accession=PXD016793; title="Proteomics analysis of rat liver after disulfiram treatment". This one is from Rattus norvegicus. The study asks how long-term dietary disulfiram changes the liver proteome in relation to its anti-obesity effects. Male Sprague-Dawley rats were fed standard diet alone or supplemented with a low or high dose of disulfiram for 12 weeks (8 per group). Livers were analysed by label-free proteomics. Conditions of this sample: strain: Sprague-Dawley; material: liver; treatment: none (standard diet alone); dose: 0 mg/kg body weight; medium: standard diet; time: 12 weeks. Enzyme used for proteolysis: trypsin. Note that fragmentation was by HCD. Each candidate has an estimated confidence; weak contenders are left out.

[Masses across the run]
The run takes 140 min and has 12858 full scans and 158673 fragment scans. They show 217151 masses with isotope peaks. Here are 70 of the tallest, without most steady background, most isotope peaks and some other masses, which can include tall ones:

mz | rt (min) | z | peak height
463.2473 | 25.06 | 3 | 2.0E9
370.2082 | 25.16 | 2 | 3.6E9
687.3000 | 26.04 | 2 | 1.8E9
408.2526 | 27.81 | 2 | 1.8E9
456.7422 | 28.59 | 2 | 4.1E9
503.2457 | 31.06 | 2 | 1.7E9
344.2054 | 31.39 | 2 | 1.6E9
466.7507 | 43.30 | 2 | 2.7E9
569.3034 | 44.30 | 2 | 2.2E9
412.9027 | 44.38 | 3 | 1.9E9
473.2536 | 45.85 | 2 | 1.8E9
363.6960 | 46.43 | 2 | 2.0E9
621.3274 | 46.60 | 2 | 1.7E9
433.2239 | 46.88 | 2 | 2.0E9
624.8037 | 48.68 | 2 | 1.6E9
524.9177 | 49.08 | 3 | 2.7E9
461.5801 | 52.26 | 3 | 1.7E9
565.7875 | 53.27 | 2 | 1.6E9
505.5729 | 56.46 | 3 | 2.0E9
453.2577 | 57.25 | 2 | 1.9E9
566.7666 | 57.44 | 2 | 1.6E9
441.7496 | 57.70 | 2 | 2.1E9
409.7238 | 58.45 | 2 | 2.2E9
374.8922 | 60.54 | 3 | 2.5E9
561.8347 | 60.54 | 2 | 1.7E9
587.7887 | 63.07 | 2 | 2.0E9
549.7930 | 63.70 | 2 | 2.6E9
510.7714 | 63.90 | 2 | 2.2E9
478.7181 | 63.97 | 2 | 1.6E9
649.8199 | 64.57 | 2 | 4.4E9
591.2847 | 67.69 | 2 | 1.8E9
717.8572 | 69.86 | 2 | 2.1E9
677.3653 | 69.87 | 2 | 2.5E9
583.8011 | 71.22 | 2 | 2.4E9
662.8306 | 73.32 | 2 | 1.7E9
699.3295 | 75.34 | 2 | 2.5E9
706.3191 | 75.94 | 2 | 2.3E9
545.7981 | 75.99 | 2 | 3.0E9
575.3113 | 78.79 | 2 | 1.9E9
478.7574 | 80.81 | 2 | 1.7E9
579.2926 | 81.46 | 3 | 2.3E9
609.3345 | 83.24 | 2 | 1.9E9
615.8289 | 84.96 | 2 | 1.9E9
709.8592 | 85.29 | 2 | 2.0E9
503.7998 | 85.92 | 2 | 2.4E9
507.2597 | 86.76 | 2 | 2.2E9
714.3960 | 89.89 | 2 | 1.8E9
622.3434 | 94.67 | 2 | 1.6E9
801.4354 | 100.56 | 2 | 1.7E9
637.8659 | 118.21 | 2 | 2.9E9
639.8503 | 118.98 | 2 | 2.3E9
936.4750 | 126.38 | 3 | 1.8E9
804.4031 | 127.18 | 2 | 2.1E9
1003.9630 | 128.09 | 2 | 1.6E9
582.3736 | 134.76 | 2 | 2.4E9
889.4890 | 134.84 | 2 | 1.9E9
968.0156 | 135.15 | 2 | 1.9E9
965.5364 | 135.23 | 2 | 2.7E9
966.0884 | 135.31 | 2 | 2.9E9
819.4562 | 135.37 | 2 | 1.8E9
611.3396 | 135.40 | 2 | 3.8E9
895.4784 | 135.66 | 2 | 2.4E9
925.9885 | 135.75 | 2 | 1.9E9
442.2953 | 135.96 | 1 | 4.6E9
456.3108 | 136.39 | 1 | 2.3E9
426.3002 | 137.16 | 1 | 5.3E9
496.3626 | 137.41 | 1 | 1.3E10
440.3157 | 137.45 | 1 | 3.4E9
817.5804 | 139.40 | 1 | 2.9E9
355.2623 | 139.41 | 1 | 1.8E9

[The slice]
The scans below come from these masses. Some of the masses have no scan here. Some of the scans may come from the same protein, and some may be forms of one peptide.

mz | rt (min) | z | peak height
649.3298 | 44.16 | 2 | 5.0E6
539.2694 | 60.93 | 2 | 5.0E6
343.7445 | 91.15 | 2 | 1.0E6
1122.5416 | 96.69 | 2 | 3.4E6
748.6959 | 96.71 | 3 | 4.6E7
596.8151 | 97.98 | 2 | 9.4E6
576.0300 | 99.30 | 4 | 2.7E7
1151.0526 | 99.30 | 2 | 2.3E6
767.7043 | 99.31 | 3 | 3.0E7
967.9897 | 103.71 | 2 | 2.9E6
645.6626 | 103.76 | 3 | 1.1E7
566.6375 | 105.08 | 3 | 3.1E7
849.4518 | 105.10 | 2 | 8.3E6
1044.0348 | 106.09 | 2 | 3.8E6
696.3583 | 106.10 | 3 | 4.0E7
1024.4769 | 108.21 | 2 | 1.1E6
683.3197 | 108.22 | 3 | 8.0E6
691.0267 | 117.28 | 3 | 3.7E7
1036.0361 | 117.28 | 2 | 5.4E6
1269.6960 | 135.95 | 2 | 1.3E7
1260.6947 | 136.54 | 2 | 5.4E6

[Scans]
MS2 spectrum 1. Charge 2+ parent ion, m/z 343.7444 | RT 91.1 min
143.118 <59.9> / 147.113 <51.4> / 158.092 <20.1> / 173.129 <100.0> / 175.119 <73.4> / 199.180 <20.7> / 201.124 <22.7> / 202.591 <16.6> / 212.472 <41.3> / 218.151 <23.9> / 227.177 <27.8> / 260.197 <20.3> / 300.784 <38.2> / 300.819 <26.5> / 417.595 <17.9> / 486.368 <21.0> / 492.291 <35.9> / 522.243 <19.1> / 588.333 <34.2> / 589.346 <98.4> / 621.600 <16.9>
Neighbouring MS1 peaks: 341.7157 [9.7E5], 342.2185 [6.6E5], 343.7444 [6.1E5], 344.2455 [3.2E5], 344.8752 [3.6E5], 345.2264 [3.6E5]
Candidates: unidentified

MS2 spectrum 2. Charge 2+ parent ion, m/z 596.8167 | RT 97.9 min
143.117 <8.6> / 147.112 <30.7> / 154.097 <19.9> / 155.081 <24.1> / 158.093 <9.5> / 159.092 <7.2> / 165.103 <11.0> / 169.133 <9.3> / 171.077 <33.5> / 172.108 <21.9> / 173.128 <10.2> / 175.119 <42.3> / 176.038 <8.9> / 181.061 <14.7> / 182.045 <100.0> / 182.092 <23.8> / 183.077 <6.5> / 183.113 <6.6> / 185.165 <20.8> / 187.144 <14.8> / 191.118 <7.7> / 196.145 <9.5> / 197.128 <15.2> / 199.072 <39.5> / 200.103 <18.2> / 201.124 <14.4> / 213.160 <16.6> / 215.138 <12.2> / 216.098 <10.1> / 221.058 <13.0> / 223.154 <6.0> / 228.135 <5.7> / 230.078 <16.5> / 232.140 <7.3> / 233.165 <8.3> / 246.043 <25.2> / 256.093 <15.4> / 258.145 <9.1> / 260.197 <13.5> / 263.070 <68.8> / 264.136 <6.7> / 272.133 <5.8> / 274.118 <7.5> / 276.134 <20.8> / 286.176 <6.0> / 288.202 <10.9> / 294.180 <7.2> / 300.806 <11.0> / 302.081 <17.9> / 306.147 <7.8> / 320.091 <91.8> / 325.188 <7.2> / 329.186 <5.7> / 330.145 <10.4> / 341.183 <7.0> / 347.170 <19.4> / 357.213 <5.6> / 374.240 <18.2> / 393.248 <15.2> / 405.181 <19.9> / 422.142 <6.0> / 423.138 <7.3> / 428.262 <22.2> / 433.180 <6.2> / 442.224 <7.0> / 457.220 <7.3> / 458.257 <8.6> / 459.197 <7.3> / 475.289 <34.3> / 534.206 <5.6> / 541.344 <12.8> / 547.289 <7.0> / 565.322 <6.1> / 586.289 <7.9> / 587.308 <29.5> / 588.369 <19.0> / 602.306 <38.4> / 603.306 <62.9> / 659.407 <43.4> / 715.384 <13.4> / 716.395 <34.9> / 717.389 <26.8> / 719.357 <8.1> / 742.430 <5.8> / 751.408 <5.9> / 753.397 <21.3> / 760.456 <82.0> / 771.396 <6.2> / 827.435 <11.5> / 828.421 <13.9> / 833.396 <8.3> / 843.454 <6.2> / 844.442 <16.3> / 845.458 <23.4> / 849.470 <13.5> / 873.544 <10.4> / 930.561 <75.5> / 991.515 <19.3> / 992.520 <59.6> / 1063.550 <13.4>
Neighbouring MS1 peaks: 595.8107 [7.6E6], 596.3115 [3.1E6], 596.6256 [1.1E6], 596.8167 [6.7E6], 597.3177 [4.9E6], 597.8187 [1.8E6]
Candidates:
#1 DM[Oxidation]GLTALTNLK, 75%
Fragment ions:
147.112	y_1
199.072	b_2-CH4SO
256.093	b_3-CH4SO
260.197	y_2
263.070	b_2
286.176	y_5-NH3++
302.081	b_3-H2O
320.091	b_3
357.213	y_3-NH3
374.240	y_3
405.181	a_4
433.180	b_4
458.257	y_4-NH3
475.289	y_4
588.369	y_5
659.407	y_6
760.456	y_7
873.544	y_8
930.561	y_9

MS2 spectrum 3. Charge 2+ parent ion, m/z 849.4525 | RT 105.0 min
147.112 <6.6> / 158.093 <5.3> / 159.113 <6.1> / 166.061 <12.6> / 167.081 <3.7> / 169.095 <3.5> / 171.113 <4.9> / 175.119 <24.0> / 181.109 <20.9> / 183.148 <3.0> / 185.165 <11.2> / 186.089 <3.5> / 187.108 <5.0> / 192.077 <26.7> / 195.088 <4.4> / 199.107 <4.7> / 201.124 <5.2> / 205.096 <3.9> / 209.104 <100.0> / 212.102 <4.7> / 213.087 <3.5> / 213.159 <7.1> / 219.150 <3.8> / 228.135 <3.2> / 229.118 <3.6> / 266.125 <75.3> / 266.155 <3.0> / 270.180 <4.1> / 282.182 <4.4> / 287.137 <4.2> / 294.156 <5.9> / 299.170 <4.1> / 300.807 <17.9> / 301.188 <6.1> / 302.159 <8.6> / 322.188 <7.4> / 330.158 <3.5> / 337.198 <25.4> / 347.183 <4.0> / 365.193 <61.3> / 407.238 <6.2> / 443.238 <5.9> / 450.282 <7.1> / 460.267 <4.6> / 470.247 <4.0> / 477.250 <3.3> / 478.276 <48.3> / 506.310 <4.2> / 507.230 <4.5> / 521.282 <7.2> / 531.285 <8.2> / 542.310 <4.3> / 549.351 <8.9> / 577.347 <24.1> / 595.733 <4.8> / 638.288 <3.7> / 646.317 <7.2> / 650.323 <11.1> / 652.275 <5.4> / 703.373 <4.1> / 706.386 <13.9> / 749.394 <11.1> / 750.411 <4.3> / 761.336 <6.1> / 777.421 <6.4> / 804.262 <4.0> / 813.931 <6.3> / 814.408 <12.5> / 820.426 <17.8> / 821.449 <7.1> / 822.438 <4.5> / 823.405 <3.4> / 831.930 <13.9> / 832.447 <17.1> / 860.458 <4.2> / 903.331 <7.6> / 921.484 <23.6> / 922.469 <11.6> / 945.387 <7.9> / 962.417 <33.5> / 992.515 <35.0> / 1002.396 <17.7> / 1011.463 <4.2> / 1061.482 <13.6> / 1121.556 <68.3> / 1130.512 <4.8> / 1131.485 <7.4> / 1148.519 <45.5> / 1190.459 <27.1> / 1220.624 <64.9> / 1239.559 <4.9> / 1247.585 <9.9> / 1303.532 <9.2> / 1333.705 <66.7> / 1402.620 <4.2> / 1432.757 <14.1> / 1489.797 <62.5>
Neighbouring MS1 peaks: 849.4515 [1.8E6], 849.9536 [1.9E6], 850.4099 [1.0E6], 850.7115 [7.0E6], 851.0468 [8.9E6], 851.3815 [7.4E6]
Candidates:
#1 AHGVLVEATAVEQAFR, 99%
Fragment ions:
158.093	y_1-NH3
171.113	internal AV
175.119	y_1
181.109	a_2
185.165	internal VL-CO
195.088	internal HG
201.124	internal VE-CO
209.104	b_2
213.159	internal VL
229.118	internal VE
266.125	b_3
270.180	internal GVL
294.156	internal HGV
322.188	y_2
337.198	a_4
347.183	b_4-H2O
365.193	b_4
407.238	internal HGVL
450.282	a_5
460.267	b_5-H2O
478.276	b_5
521.282	y_4
549.351	a_6
577.347	b_6
650.323	y_5
706.386	b_7
749.394	y_6
777.421	b_8
813.931	y_15++
820.426	y_7
860.458	b_9-H2O
921.484	y_8
992.515	y_9
1121.556	y_10
1220.624	y_11
1333.705	y_12
1489.797	y_14

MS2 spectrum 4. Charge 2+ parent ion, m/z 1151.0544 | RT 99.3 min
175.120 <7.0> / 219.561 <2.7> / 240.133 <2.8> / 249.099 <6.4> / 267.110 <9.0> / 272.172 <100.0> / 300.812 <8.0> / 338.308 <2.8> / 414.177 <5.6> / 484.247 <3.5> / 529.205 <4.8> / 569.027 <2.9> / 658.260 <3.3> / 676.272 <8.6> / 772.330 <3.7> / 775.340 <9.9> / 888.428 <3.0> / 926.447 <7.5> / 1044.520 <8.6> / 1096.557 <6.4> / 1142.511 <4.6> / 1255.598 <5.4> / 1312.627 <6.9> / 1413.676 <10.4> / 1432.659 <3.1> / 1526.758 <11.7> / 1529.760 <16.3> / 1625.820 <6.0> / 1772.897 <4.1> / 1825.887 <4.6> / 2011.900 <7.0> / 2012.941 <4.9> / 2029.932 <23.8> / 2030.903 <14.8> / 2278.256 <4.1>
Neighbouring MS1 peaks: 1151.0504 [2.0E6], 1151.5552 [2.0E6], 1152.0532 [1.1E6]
Candidates:
#1 EHFDFVLTSEAVGC[Carbamidomethyl]PKPDPR, 99%
Fragment ions:
175.120	y_1
249.099	b_2-H2O
267.110	b_2
272.172	y_2
414.177	b_3
484.247	y_4
529.205	b_4
658.260	b_5-H2O
676.272	b_5
775.340	b_6
888.428	b_7
926.447	y_8
1096.557	y_10
1312.627	y_12
1413.676	y_13
1432.659	b_13
1526.758	y_14
1625.820	y_15
1772.897	y_16
2011.900	b_18-H2O
2029.932	b_18

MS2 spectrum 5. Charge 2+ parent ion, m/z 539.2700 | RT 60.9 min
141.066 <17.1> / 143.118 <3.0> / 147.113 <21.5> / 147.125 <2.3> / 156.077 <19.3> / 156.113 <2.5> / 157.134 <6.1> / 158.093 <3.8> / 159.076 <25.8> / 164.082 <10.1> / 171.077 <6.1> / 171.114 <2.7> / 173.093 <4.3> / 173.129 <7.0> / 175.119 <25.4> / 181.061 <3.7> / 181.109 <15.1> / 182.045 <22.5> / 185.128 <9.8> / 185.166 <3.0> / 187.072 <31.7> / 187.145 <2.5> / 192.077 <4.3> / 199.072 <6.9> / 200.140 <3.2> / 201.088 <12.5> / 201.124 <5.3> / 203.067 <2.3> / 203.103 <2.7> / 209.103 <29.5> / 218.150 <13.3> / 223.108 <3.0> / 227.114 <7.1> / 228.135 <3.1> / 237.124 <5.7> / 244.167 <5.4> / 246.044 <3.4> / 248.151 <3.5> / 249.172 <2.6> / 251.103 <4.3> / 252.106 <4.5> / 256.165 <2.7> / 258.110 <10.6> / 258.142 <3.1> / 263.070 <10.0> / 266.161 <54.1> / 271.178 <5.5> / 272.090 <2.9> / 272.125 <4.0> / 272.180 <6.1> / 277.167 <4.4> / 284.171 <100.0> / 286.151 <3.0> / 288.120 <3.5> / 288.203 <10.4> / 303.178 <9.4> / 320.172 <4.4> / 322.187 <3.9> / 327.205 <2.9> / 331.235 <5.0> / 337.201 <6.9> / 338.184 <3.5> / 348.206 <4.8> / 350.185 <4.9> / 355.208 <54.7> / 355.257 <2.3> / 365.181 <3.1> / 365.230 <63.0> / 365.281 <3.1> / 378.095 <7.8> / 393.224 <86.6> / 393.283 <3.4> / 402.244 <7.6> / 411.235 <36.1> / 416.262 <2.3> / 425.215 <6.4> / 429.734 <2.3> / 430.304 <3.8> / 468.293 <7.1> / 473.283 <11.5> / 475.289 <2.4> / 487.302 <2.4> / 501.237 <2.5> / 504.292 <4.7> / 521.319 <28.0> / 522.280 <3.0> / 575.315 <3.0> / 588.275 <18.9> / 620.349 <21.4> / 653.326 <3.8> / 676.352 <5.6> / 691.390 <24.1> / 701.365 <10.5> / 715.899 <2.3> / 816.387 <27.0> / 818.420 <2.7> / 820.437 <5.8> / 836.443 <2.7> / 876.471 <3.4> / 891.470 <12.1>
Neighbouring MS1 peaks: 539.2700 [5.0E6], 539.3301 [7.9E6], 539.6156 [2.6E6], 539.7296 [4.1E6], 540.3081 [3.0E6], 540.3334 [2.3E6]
Candidates:
#1 GEAEAFAVGAR, 99%
Fragment ions:
158.093	y_1-NH3
159.076	a_2
175.119	y_1
187.072	b_2
258.110	b_3
286.151	y_3-NH3
303.178	y_3
402.244	y_4
473.283	y_5
620.349	y_6
691.390	y_7
820.437	y_8
891.470	y_9
Probable second peptide in the scan: DM[Oxidation]DLYSYR, charge 2, m/z 539.73; its peaks: b_2 263.070, y_2 338.184, b_3 378.095, y_3 425.215, y_4 588.275, y_5 701.365, y_6 816.387

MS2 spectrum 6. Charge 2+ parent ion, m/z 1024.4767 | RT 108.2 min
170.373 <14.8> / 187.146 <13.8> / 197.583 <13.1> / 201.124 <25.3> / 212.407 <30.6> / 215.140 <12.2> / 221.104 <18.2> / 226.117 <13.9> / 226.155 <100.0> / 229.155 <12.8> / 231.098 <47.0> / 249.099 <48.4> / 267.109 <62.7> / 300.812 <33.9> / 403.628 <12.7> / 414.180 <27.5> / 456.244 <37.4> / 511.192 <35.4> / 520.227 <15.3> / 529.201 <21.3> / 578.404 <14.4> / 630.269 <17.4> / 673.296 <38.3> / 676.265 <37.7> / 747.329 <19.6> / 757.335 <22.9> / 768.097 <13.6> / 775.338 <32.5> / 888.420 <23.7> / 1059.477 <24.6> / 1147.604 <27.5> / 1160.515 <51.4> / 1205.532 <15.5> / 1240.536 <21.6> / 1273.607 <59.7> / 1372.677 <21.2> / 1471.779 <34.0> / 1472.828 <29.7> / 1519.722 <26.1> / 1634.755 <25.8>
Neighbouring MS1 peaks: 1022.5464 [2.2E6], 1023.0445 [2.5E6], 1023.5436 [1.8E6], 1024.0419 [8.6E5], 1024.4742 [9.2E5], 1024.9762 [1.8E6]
Relative to scan 4, the neutral mass is about 253.16 Da lighter. The peaks in common include that scan's b_2, b_3, b_4, b_5, b_6 and b_7. Moved by the same mass: scan 4's y_4 to 231.098 (y_2 here), y_8 to 673.296 (y_6 here), y_12 to 1059.477 (y_10 here), y_13 to 1160.515 (y_11 here), y_14 to 1273.607 (y_12 here).
Candidates:
#1 EHFDFVLTSEAVGC[Carbamidomethyl]PKPD, 99%
Fragment ions:
215.140	internal LT
226.155	internal PK
231.098	y_2
249.099	b_2-H2O
267.109	b_2
414.180	b_3
456.244	y_4
511.192	b_4-H2O
529.201	b_4
673.296	y_6
676.265	b_5
757.335	b_6-H2O
775.338	b_6
888.420	b_7
1059.477	y_10
1160.515	y_11
1205.532	b_10
1273.607	y_12
1372.677	y_13
1519.722	y_14
1634.755	y_15

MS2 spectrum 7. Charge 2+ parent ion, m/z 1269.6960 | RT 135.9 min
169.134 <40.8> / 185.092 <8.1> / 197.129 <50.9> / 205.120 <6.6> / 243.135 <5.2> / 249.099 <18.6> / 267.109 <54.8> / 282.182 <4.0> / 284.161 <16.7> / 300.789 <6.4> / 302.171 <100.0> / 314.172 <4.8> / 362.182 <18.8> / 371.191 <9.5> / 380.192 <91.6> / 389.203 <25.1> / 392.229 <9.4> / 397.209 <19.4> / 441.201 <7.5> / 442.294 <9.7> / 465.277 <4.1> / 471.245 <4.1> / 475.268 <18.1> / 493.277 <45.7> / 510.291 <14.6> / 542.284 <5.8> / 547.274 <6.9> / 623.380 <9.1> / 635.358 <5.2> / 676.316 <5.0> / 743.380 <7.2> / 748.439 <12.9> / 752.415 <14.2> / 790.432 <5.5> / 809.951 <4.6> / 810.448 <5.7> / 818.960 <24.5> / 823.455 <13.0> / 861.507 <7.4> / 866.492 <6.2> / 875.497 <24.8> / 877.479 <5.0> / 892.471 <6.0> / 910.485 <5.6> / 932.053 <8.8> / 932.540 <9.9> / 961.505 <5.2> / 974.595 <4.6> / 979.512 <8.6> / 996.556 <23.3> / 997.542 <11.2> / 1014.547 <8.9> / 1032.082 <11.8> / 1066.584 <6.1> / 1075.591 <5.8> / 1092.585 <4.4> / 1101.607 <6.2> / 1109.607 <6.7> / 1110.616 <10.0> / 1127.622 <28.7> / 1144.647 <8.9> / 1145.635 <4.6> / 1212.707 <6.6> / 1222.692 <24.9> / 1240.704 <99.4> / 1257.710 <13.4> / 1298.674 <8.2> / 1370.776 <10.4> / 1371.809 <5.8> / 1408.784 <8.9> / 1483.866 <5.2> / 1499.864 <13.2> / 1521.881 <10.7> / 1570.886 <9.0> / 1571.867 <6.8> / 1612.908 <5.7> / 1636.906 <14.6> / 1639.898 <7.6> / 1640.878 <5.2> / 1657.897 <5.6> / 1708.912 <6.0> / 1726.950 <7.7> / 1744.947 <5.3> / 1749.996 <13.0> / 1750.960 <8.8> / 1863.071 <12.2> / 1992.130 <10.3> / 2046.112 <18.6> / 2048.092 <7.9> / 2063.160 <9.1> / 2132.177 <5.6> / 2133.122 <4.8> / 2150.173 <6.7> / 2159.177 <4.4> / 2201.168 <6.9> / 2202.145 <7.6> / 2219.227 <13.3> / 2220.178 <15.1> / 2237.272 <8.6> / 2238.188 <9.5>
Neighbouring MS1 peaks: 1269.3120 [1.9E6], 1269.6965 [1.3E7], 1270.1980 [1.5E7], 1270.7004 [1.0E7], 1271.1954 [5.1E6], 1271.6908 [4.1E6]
Candidates:
#1 EHILPSLSHLLPALDLLEASSPVS, 99%
Fragment ions:
169.134	internal PV-CO
185.092	internal PS
197.129	internal PV
205.120	y_2
243.135	internal LE
249.099	b_2-H2O
267.109	b_2
282.182	internal LPA
284.161	y_3-H2O
302.171	y_3
314.172	internal LEA
362.182	b_3-H2O
371.191	y_4-H2O
380.192	b_3
389.203	y_4
397.209	internal PALD
471.245	internal DLLE
475.268	b_4-H2O
493.277	b_4
510.291	internal PALDL
547.274	y_6
623.380	internal PALDLL
676.316	y_7
809.951	b_15-H2O++
810.448	b_15-H2O++ iso1
818.960	b_15++
866.492	b_16-H2O++
875.497	b_16++
877.479	b_8
932.053	b_17++
996.556	b_18++
1014.547	b_9
1032.082	b_19++
1066.584	b_20-H2O++
1075.591	b_20++
1109.607	b_10-H2O
1127.622	b_10
1212.707	a_11
1222.692	b_11-H2O
1240.704	b_11
1298.674	y_13
1408.784	b_13
1521.881	b_14
1636.906	b_15
1749.996	b_16
1863.071	b_17
1992.130	b_18
2046.112	y_20
2063.160	b_19
2132.177	b_20-H2O
2150.173	b_20
2159.177	y_21
2219.227	b_21-H2O

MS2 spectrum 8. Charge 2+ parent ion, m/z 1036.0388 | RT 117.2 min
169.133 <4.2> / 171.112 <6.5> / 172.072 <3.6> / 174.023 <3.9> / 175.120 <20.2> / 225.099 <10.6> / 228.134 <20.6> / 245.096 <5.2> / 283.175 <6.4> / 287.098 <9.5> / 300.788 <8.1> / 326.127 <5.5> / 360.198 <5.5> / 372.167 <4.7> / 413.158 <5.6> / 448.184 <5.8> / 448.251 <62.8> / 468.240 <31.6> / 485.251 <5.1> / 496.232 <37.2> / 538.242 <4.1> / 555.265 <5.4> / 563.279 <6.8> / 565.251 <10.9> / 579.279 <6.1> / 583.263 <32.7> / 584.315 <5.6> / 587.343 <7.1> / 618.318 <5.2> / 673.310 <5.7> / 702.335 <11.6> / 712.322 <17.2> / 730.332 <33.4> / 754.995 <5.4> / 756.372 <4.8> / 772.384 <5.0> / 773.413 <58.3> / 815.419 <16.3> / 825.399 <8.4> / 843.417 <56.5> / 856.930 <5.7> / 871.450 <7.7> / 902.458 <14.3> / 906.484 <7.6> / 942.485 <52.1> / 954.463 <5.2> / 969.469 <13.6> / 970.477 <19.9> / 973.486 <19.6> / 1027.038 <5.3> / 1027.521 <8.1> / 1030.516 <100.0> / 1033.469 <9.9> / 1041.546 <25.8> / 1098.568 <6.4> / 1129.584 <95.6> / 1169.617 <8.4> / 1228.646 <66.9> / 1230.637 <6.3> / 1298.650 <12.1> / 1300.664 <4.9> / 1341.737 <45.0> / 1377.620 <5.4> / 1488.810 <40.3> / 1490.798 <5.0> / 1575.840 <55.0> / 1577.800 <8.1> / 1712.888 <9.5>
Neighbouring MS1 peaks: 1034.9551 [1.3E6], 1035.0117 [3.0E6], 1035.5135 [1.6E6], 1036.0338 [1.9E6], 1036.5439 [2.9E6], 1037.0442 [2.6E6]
Candidates:
#1 AVGMHSFLVVGAEPLDSSVR, 99%
Fragment ions:
171.112	b_2
175.120	y_1
225.099	internal HS
228.134	b_3
326.127	internal GMH
372.167	internal HSF
413.158	internal GMHS
448.251	y_4
468.240	a_5
485.251	internal HSFL
496.232	b_5
563.279	y_5
565.251	b_6-H2O
583.263	b_6
702.335	a_7
712.322	b_7-H2O
730.332	b_7
773.413	y_7
815.419	a_8
825.399	b_8-H2O
843.417	b_8
902.458	y_8
942.485	b_9
973.486	y_9
1027.038	p-H2O++
1027.521	p-NH3++
1030.516	y_10
1041.546	b_10
1098.568	b_11
1129.584	y_11
1169.617	b_12
1228.646	y_12
1298.650	b_13
1341.737	y_13
1488.810	y_14
1490.798	b_15-H2O
1575.840	y_15
1712.888	y_16

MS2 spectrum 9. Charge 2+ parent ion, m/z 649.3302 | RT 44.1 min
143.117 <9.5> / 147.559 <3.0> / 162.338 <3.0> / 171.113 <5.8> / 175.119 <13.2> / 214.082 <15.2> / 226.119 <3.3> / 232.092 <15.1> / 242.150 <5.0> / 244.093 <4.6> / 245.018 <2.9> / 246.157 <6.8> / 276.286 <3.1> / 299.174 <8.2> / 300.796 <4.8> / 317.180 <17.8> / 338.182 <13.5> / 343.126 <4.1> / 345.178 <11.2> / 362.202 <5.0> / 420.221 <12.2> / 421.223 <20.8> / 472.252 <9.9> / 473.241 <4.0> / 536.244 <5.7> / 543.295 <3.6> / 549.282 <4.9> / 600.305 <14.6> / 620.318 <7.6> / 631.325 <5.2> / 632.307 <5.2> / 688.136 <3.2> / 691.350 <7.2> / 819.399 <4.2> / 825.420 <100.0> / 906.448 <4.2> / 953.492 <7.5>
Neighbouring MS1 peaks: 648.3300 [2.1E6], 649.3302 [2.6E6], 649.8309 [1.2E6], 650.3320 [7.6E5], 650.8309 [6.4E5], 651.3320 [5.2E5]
Candidates:
#1 SSGLQPQGAPEAR, 99%
Fragment ions:
143.117	internal GL-CO
171.113	internal GL
175.119	y_1
214.082	b_3-H2O
226.119	internal QP
232.092	b_3
242.150	internal LQ
246.157	y_2
299.174	internal GLQ
317.180	a_4
345.178	b_4
472.252	y_4
473.241	b_5
543.295	y_5
600.305	y_6
825.420	y_8
906.448	b_10-NH3
953.492	y_9

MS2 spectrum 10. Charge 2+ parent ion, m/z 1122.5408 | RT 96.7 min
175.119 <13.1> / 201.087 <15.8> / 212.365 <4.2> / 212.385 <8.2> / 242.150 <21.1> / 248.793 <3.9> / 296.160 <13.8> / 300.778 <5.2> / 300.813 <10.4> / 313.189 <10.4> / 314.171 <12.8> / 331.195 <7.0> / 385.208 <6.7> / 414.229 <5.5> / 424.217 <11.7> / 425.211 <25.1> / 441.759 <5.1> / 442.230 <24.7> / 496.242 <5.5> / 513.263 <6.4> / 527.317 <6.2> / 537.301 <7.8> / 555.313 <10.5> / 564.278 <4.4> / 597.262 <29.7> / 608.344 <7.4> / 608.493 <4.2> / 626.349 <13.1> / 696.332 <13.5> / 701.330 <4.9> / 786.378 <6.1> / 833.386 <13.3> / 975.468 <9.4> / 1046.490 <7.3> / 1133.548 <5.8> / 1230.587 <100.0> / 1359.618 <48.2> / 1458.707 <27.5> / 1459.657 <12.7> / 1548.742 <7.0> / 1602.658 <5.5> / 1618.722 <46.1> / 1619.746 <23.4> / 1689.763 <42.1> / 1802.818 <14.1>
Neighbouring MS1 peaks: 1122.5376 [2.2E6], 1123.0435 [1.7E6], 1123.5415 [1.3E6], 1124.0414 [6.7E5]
Candidates:
#1 EALQLAC[Carbamidomethyl]VEPSAAAHVGDSYR, 99%
Fragment ions:
175.119	y_1
201.087	b_2
242.150	internal LQ
296.160	b_3-H2O
313.189	internal ALQ
314.171	b_3
424.217	b_4-H2O
425.211	y_3
442.230	b_4
527.317	a_5
537.301	b_5-H2O
555.313	b_5
597.262	y_5
608.344	b_6-H2O
626.349	b_6
696.332	y_6
786.378	b_7
833.386	y_7
975.468	y_9
1046.490	y_10
1133.548	y_11
1230.587	y_12
1359.618	y_13
1458.707	y_14
1548.742	b_15
1618.722	y_15
1689.763	y_16
1802.818	y_17

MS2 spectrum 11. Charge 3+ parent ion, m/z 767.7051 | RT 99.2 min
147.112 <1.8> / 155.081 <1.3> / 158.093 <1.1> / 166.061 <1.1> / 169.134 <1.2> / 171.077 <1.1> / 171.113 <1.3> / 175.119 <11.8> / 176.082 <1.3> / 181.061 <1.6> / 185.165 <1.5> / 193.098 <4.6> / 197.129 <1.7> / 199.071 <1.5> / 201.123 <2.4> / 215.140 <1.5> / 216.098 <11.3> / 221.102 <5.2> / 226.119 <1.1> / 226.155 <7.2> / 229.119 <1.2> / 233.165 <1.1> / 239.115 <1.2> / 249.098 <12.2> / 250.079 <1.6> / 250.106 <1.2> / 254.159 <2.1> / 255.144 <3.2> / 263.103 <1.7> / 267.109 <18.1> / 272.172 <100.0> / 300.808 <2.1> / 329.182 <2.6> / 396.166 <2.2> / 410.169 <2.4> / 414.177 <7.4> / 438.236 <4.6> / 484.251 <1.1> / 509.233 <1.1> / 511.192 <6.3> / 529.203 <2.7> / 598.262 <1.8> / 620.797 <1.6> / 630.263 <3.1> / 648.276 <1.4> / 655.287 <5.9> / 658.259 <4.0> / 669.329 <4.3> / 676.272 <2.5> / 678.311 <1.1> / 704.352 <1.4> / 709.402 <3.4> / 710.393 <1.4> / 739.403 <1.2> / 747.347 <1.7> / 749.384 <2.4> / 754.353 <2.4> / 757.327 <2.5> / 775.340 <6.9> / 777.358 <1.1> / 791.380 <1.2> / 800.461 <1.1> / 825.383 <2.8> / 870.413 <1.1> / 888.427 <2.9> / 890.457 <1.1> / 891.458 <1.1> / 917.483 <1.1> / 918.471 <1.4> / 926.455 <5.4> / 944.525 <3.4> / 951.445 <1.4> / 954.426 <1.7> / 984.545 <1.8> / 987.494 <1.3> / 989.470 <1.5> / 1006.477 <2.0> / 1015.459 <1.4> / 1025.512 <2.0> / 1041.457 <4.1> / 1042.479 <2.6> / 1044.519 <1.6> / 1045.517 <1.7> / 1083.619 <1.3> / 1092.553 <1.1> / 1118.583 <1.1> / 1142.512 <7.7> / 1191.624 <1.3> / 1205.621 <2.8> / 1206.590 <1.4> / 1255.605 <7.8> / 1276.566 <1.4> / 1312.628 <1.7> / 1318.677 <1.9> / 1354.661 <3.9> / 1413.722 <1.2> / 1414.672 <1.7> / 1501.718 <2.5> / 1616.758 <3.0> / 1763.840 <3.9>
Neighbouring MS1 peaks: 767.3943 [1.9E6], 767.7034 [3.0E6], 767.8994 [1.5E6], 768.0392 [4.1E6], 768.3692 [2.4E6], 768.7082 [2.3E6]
The same neutral mass as scan 4, at another charge and at about the same time. Recurring here: that scan's b_5, b_6, b_7, y_1, y_2, y_4, y_8 and y_12.
Candidates:
#1 EHFDFVLTSEAVGC[Carbamidomethyl]PKPDPR, 99%
Fragment ions:
158.093	y_1-NH3
171.113	internal AV
175.119	y_1
197.129	internal LT-H2O
215.140	internal LT
226.155	internal PK
239.115	a_2
249.098	b_2-H2O
254.159	y_2-H2O
255.144	y_2-NH3
263.103	internal FD
267.109	b_2
272.172	y_2
396.166	b_3-H2O
410.169	internal FDF
414.177	b_3
438.236	internal PKPD
484.251	y_4
511.192	b_4-H2O
529.203	b_4
648.276	a_5
658.259	b_5-H2O
676.272	b_5
709.402	y_6
747.347	a_6
757.327	b_6-H2O
775.340	b_6
870.413	b_7-H2O
888.427	b_7
926.455	y_8
989.470	b_8
1006.477	b_18-H2O++
1015.459	b_18++
1025.512	y_9
1276.566	b_11
1312.628	y_12
1414.672	b_13-H2O

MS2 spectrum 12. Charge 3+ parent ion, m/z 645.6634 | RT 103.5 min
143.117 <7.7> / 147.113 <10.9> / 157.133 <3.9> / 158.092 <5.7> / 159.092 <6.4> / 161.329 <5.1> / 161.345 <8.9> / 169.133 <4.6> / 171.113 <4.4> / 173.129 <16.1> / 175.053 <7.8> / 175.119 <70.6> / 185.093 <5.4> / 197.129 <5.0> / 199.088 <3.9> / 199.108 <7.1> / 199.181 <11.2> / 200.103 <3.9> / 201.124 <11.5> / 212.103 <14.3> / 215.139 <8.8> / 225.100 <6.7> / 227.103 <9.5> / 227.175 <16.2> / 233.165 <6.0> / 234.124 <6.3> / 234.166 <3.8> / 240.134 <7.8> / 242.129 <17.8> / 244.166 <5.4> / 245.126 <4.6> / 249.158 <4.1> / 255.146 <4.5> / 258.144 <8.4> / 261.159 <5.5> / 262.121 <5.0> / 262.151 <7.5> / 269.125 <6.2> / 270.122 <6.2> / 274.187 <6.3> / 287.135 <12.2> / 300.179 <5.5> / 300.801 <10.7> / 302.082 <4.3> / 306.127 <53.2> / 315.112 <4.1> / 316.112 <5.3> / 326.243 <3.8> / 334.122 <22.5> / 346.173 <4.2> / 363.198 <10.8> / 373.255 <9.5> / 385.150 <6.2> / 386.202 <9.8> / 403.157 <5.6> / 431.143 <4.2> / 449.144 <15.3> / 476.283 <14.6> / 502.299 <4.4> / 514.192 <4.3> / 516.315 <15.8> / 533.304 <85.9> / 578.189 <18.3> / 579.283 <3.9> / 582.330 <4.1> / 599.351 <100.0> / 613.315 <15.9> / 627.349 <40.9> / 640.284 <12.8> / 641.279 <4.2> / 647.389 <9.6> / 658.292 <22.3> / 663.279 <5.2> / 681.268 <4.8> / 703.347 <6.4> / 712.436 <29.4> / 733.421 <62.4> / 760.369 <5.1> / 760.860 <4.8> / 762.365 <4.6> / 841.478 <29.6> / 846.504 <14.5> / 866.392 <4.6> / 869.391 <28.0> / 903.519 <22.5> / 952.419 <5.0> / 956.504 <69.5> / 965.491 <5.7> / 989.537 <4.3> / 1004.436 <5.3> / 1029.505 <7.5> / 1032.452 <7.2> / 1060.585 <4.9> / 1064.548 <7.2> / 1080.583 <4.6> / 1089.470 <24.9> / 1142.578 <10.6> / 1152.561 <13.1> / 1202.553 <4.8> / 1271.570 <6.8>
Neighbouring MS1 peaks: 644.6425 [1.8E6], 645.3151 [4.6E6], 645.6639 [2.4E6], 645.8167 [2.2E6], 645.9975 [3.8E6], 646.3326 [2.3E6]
Candidates:
#1 AQSHSFPNYGLSLGLTSR, 99%
Fragment ions:
158.092	y_1-NH3
175.119	y_1
200.103	b_2
240.134	internal GLS-H2O
245.126	y_2-NH3
258.144	internal GLS
262.151	y_2
269.125	b_3-H2O
287.135	b_3
346.173	y_3-NH3
363.198	y_3
476.283	y_4
533.304	y_5
640.284	b_6-H2O
658.292	b_6
733.421	y_7
846.504	y_8
869.391	b_8
903.519	y_9
1032.452	b_9
1089.470	b_10
1202.553	b_11
1271.570	b_12-H2O
Probable second peptide in the scan: M[Oxidation]WDELPEVVR, charge 2, m/z 645.31; its peaks: y_2 274.187, b_2 334.122, y_3 373.255, y_4 502.299, b_4 578.189, y_5 599.351, y_6 712.436, y_7 841.478, y_8 956.504, y_9 1142.578

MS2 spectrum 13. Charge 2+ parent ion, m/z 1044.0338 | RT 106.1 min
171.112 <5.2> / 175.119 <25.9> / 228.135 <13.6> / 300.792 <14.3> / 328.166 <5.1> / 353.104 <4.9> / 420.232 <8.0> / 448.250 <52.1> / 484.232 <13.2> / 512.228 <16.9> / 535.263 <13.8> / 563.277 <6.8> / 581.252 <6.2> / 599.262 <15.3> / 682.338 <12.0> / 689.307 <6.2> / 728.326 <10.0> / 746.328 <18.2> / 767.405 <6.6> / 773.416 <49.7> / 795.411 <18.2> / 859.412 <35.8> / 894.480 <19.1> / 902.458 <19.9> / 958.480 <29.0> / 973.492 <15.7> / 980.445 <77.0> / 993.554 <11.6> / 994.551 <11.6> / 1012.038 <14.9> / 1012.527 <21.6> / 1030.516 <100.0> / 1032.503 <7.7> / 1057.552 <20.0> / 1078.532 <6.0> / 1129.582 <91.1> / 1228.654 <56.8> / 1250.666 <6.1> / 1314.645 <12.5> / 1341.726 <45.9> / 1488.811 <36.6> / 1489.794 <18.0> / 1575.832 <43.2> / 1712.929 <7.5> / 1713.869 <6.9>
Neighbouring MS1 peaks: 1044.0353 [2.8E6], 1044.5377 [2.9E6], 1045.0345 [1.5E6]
Relative to scan 8, this peptide measures about 15.99 Da heavier. Recurring here: that scan's y_8, y_9, y_10, y_11, y_12, y_13, y_14 and y_15. Shifted by that mass: scan 8's b_5 to 512.228, b_6 to 599.262, b_7 to 746.328, b_8 to 859.412, b_9 to 958.480.
Candidates:
#1 AVGM[Oxidation]HSFLVVGAEPLDSSVR, 99%
Fragment ions:
171.112	b_2
175.119	y_1
228.135	b_3
448.250	y_4
484.232	a_5
512.228	b_5
535.263	b_6-CH4SO
563.277	y_5
581.252	b_6-H2O
599.262	b_6
728.326	b_7-H2O
746.328	b_7
773.416	y_7
795.411	b_8-CH4SO
859.412	b_8
894.480	b_9-CH4SO
902.458	y_8
958.480	b_9
973.492	y_9
993.554	b_10-CH4SO
994.551	b_10-CH4SO iso1
1012.038	p-CH4SO++
1030.516	y_10
1057.552	b_10
1129.582	y_11
1228.654	y_12
1314.645	b_13
1341.726	y_13
1488.811	y_14
1575.832	y_15

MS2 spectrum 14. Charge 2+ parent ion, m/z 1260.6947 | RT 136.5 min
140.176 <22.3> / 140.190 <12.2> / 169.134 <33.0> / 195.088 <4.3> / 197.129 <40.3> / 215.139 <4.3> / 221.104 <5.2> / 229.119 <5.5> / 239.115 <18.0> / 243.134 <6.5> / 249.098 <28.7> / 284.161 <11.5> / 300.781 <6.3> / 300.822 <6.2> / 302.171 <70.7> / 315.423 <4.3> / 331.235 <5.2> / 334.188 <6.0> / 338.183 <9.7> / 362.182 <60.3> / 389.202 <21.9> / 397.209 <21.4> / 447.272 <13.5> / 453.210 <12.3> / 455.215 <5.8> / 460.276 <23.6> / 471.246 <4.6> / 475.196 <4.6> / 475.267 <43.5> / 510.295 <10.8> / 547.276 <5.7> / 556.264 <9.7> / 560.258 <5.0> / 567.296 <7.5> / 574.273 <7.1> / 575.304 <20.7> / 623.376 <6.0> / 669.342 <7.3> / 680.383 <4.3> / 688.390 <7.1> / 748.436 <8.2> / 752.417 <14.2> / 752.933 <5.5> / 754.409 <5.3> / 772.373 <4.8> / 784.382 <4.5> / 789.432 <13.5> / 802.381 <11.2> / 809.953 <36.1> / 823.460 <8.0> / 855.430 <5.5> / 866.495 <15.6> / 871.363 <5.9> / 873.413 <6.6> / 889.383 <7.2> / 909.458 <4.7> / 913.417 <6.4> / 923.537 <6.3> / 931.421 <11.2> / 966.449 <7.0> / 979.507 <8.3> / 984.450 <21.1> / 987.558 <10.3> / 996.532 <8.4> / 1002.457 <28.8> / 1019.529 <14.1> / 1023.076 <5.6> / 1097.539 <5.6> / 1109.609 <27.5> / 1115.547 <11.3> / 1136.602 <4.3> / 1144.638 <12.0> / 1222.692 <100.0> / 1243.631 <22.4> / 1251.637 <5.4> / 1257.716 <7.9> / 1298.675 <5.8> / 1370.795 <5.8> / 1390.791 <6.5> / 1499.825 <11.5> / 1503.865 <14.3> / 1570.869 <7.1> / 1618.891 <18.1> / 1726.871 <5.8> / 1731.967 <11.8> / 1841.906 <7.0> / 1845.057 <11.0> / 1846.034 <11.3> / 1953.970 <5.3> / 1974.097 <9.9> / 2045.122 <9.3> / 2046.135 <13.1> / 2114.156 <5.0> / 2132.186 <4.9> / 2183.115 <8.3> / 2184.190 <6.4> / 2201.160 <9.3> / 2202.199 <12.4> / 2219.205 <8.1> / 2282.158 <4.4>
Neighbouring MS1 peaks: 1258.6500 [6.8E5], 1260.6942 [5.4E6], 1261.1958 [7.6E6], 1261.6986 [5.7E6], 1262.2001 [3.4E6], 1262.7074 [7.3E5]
Compared with scan 7, the neutral mass is about 18.00 Da lighter. The peaks in common include that scan's y_3, y_4, y_6, y_13 and y_20. Shifted by that mass: scan 7's b_3 to 362.182, b_4 to 475.267, b_9 to 996.532, b_10 to 1109.609, b_11 to 1222.692.
Candidates:
#1 [Glu->pyro-Glu]-EHILPSLSHLLPALDLLEASSPVS, 75%
Fragment ions:
169.134	internal PV-CO
197.129	internal PV
215.139	internal LE-CO
221.104	a_2
229.119	internal LD
243.134	internal LE
249.098	b_2
284.161	y_3-H2O
302.171	y_3
334.188	a_3
338.183	internal LSH
362.182	b_3
389.202	y_4
397.209	internal PALD
447.272	a_4
471.246	internal DLLE
475.267	b_4
510.295	internal PALDL
547.276	y_6
623.376	internal PALDLL
809.953	b_15++
866.495	b_16++
987.558	b_18++
996.532	b_9
1023.076	b_19++
1109.609	b_10
1222.692	b_11
1298.675	y_13
1390.791	b_13
1503.865	b_14
1618.891	b_15
1731.967	b_16
1845.057	b_17
1974.097	b_18
2045.122	b_19
2046.135	y_20
2114.156	b_20-H2O
2132.186	b_20
2219.205	b_21

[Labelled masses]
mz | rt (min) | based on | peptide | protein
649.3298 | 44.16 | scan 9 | SSGLQPQGAPEAR | Kif13b
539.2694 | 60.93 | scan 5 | GEAEAFAVGAR | Flot1
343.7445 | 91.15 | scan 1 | unassigned | -
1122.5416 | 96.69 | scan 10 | EALQLAC[Carbamidomethyl]VEPSAAAHVGDSYR | Hdhd3
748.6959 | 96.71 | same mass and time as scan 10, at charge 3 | EALQLAC[Carbamidomethyl]VEPSAAAHVGDSYR | Hdhd3
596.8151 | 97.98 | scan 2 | DM[Oxidation]GLTALTNLK (uncertain) | -
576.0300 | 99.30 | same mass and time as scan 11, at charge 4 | EHFDFVLTSEAVGC[Carbamidomethyl]PKPDPR | Hdhd3
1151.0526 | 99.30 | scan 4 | EHFDFVLTSEAVGC[Carbamidomethyl]PKPDPR | Hdhd3
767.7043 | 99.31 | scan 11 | EHFDFVLTSEAVGC[Carbamidomethyl]PKPDPR | Hdhd3
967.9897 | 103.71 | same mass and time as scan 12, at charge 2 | AQSHSFPNYGLSLGLTSR | Hdhd3
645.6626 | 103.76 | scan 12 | AQSHSFPNYGLSLGLTSR | Hdhd3
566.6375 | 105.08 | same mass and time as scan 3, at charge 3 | AHGVLVEATAVEQAFR | Hdhd3
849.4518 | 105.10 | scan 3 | AHGVLVEATAVEQAFR | Hdhd3
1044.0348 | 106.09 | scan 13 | AVGM[Oxidation]HSFLVVGAEPLDSSVR | Hdhd3
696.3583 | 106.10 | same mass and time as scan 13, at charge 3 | AVGM[Oxidation]HSFLVVGAEPLDSSVR | Hdhd3
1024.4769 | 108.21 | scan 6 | EHFDFVLTSEAVGC[Carbamidomethyl]PKPD | Hdhd3
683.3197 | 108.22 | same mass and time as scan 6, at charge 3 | EHFDFVLTSEAVGC[Carbamidomethyl]PKPD | Hdhd3
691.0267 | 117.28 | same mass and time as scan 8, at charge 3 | AVGMHSFLVVGAEPLDSSVR | Hdhd3
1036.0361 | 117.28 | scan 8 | AVGMHSFLVVGAEPLDSSVR | Hdhd3
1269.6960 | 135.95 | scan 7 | EHILPSLSHLLPALDLLEASSPVS | Hdhd3
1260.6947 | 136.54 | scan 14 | [Glu->pyro-Glu]-EHILPSLSHLLPALDLLEASSPVS (uncertain) | Hdhd3, if the peptide is right

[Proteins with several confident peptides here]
- Scans 3, 4, 6, 7, 8, 10, 11, 12 and 13: 7 peptides of Haloacid dehalogenase-like hydrolase domain-containing protein 3 (Hdhd3, A6J7V3). These scans cover residues 35-50, 55-72, 152-171, 175-195, 203-222 and 228-251 of its 251 residues. Scan 14 may belong here too.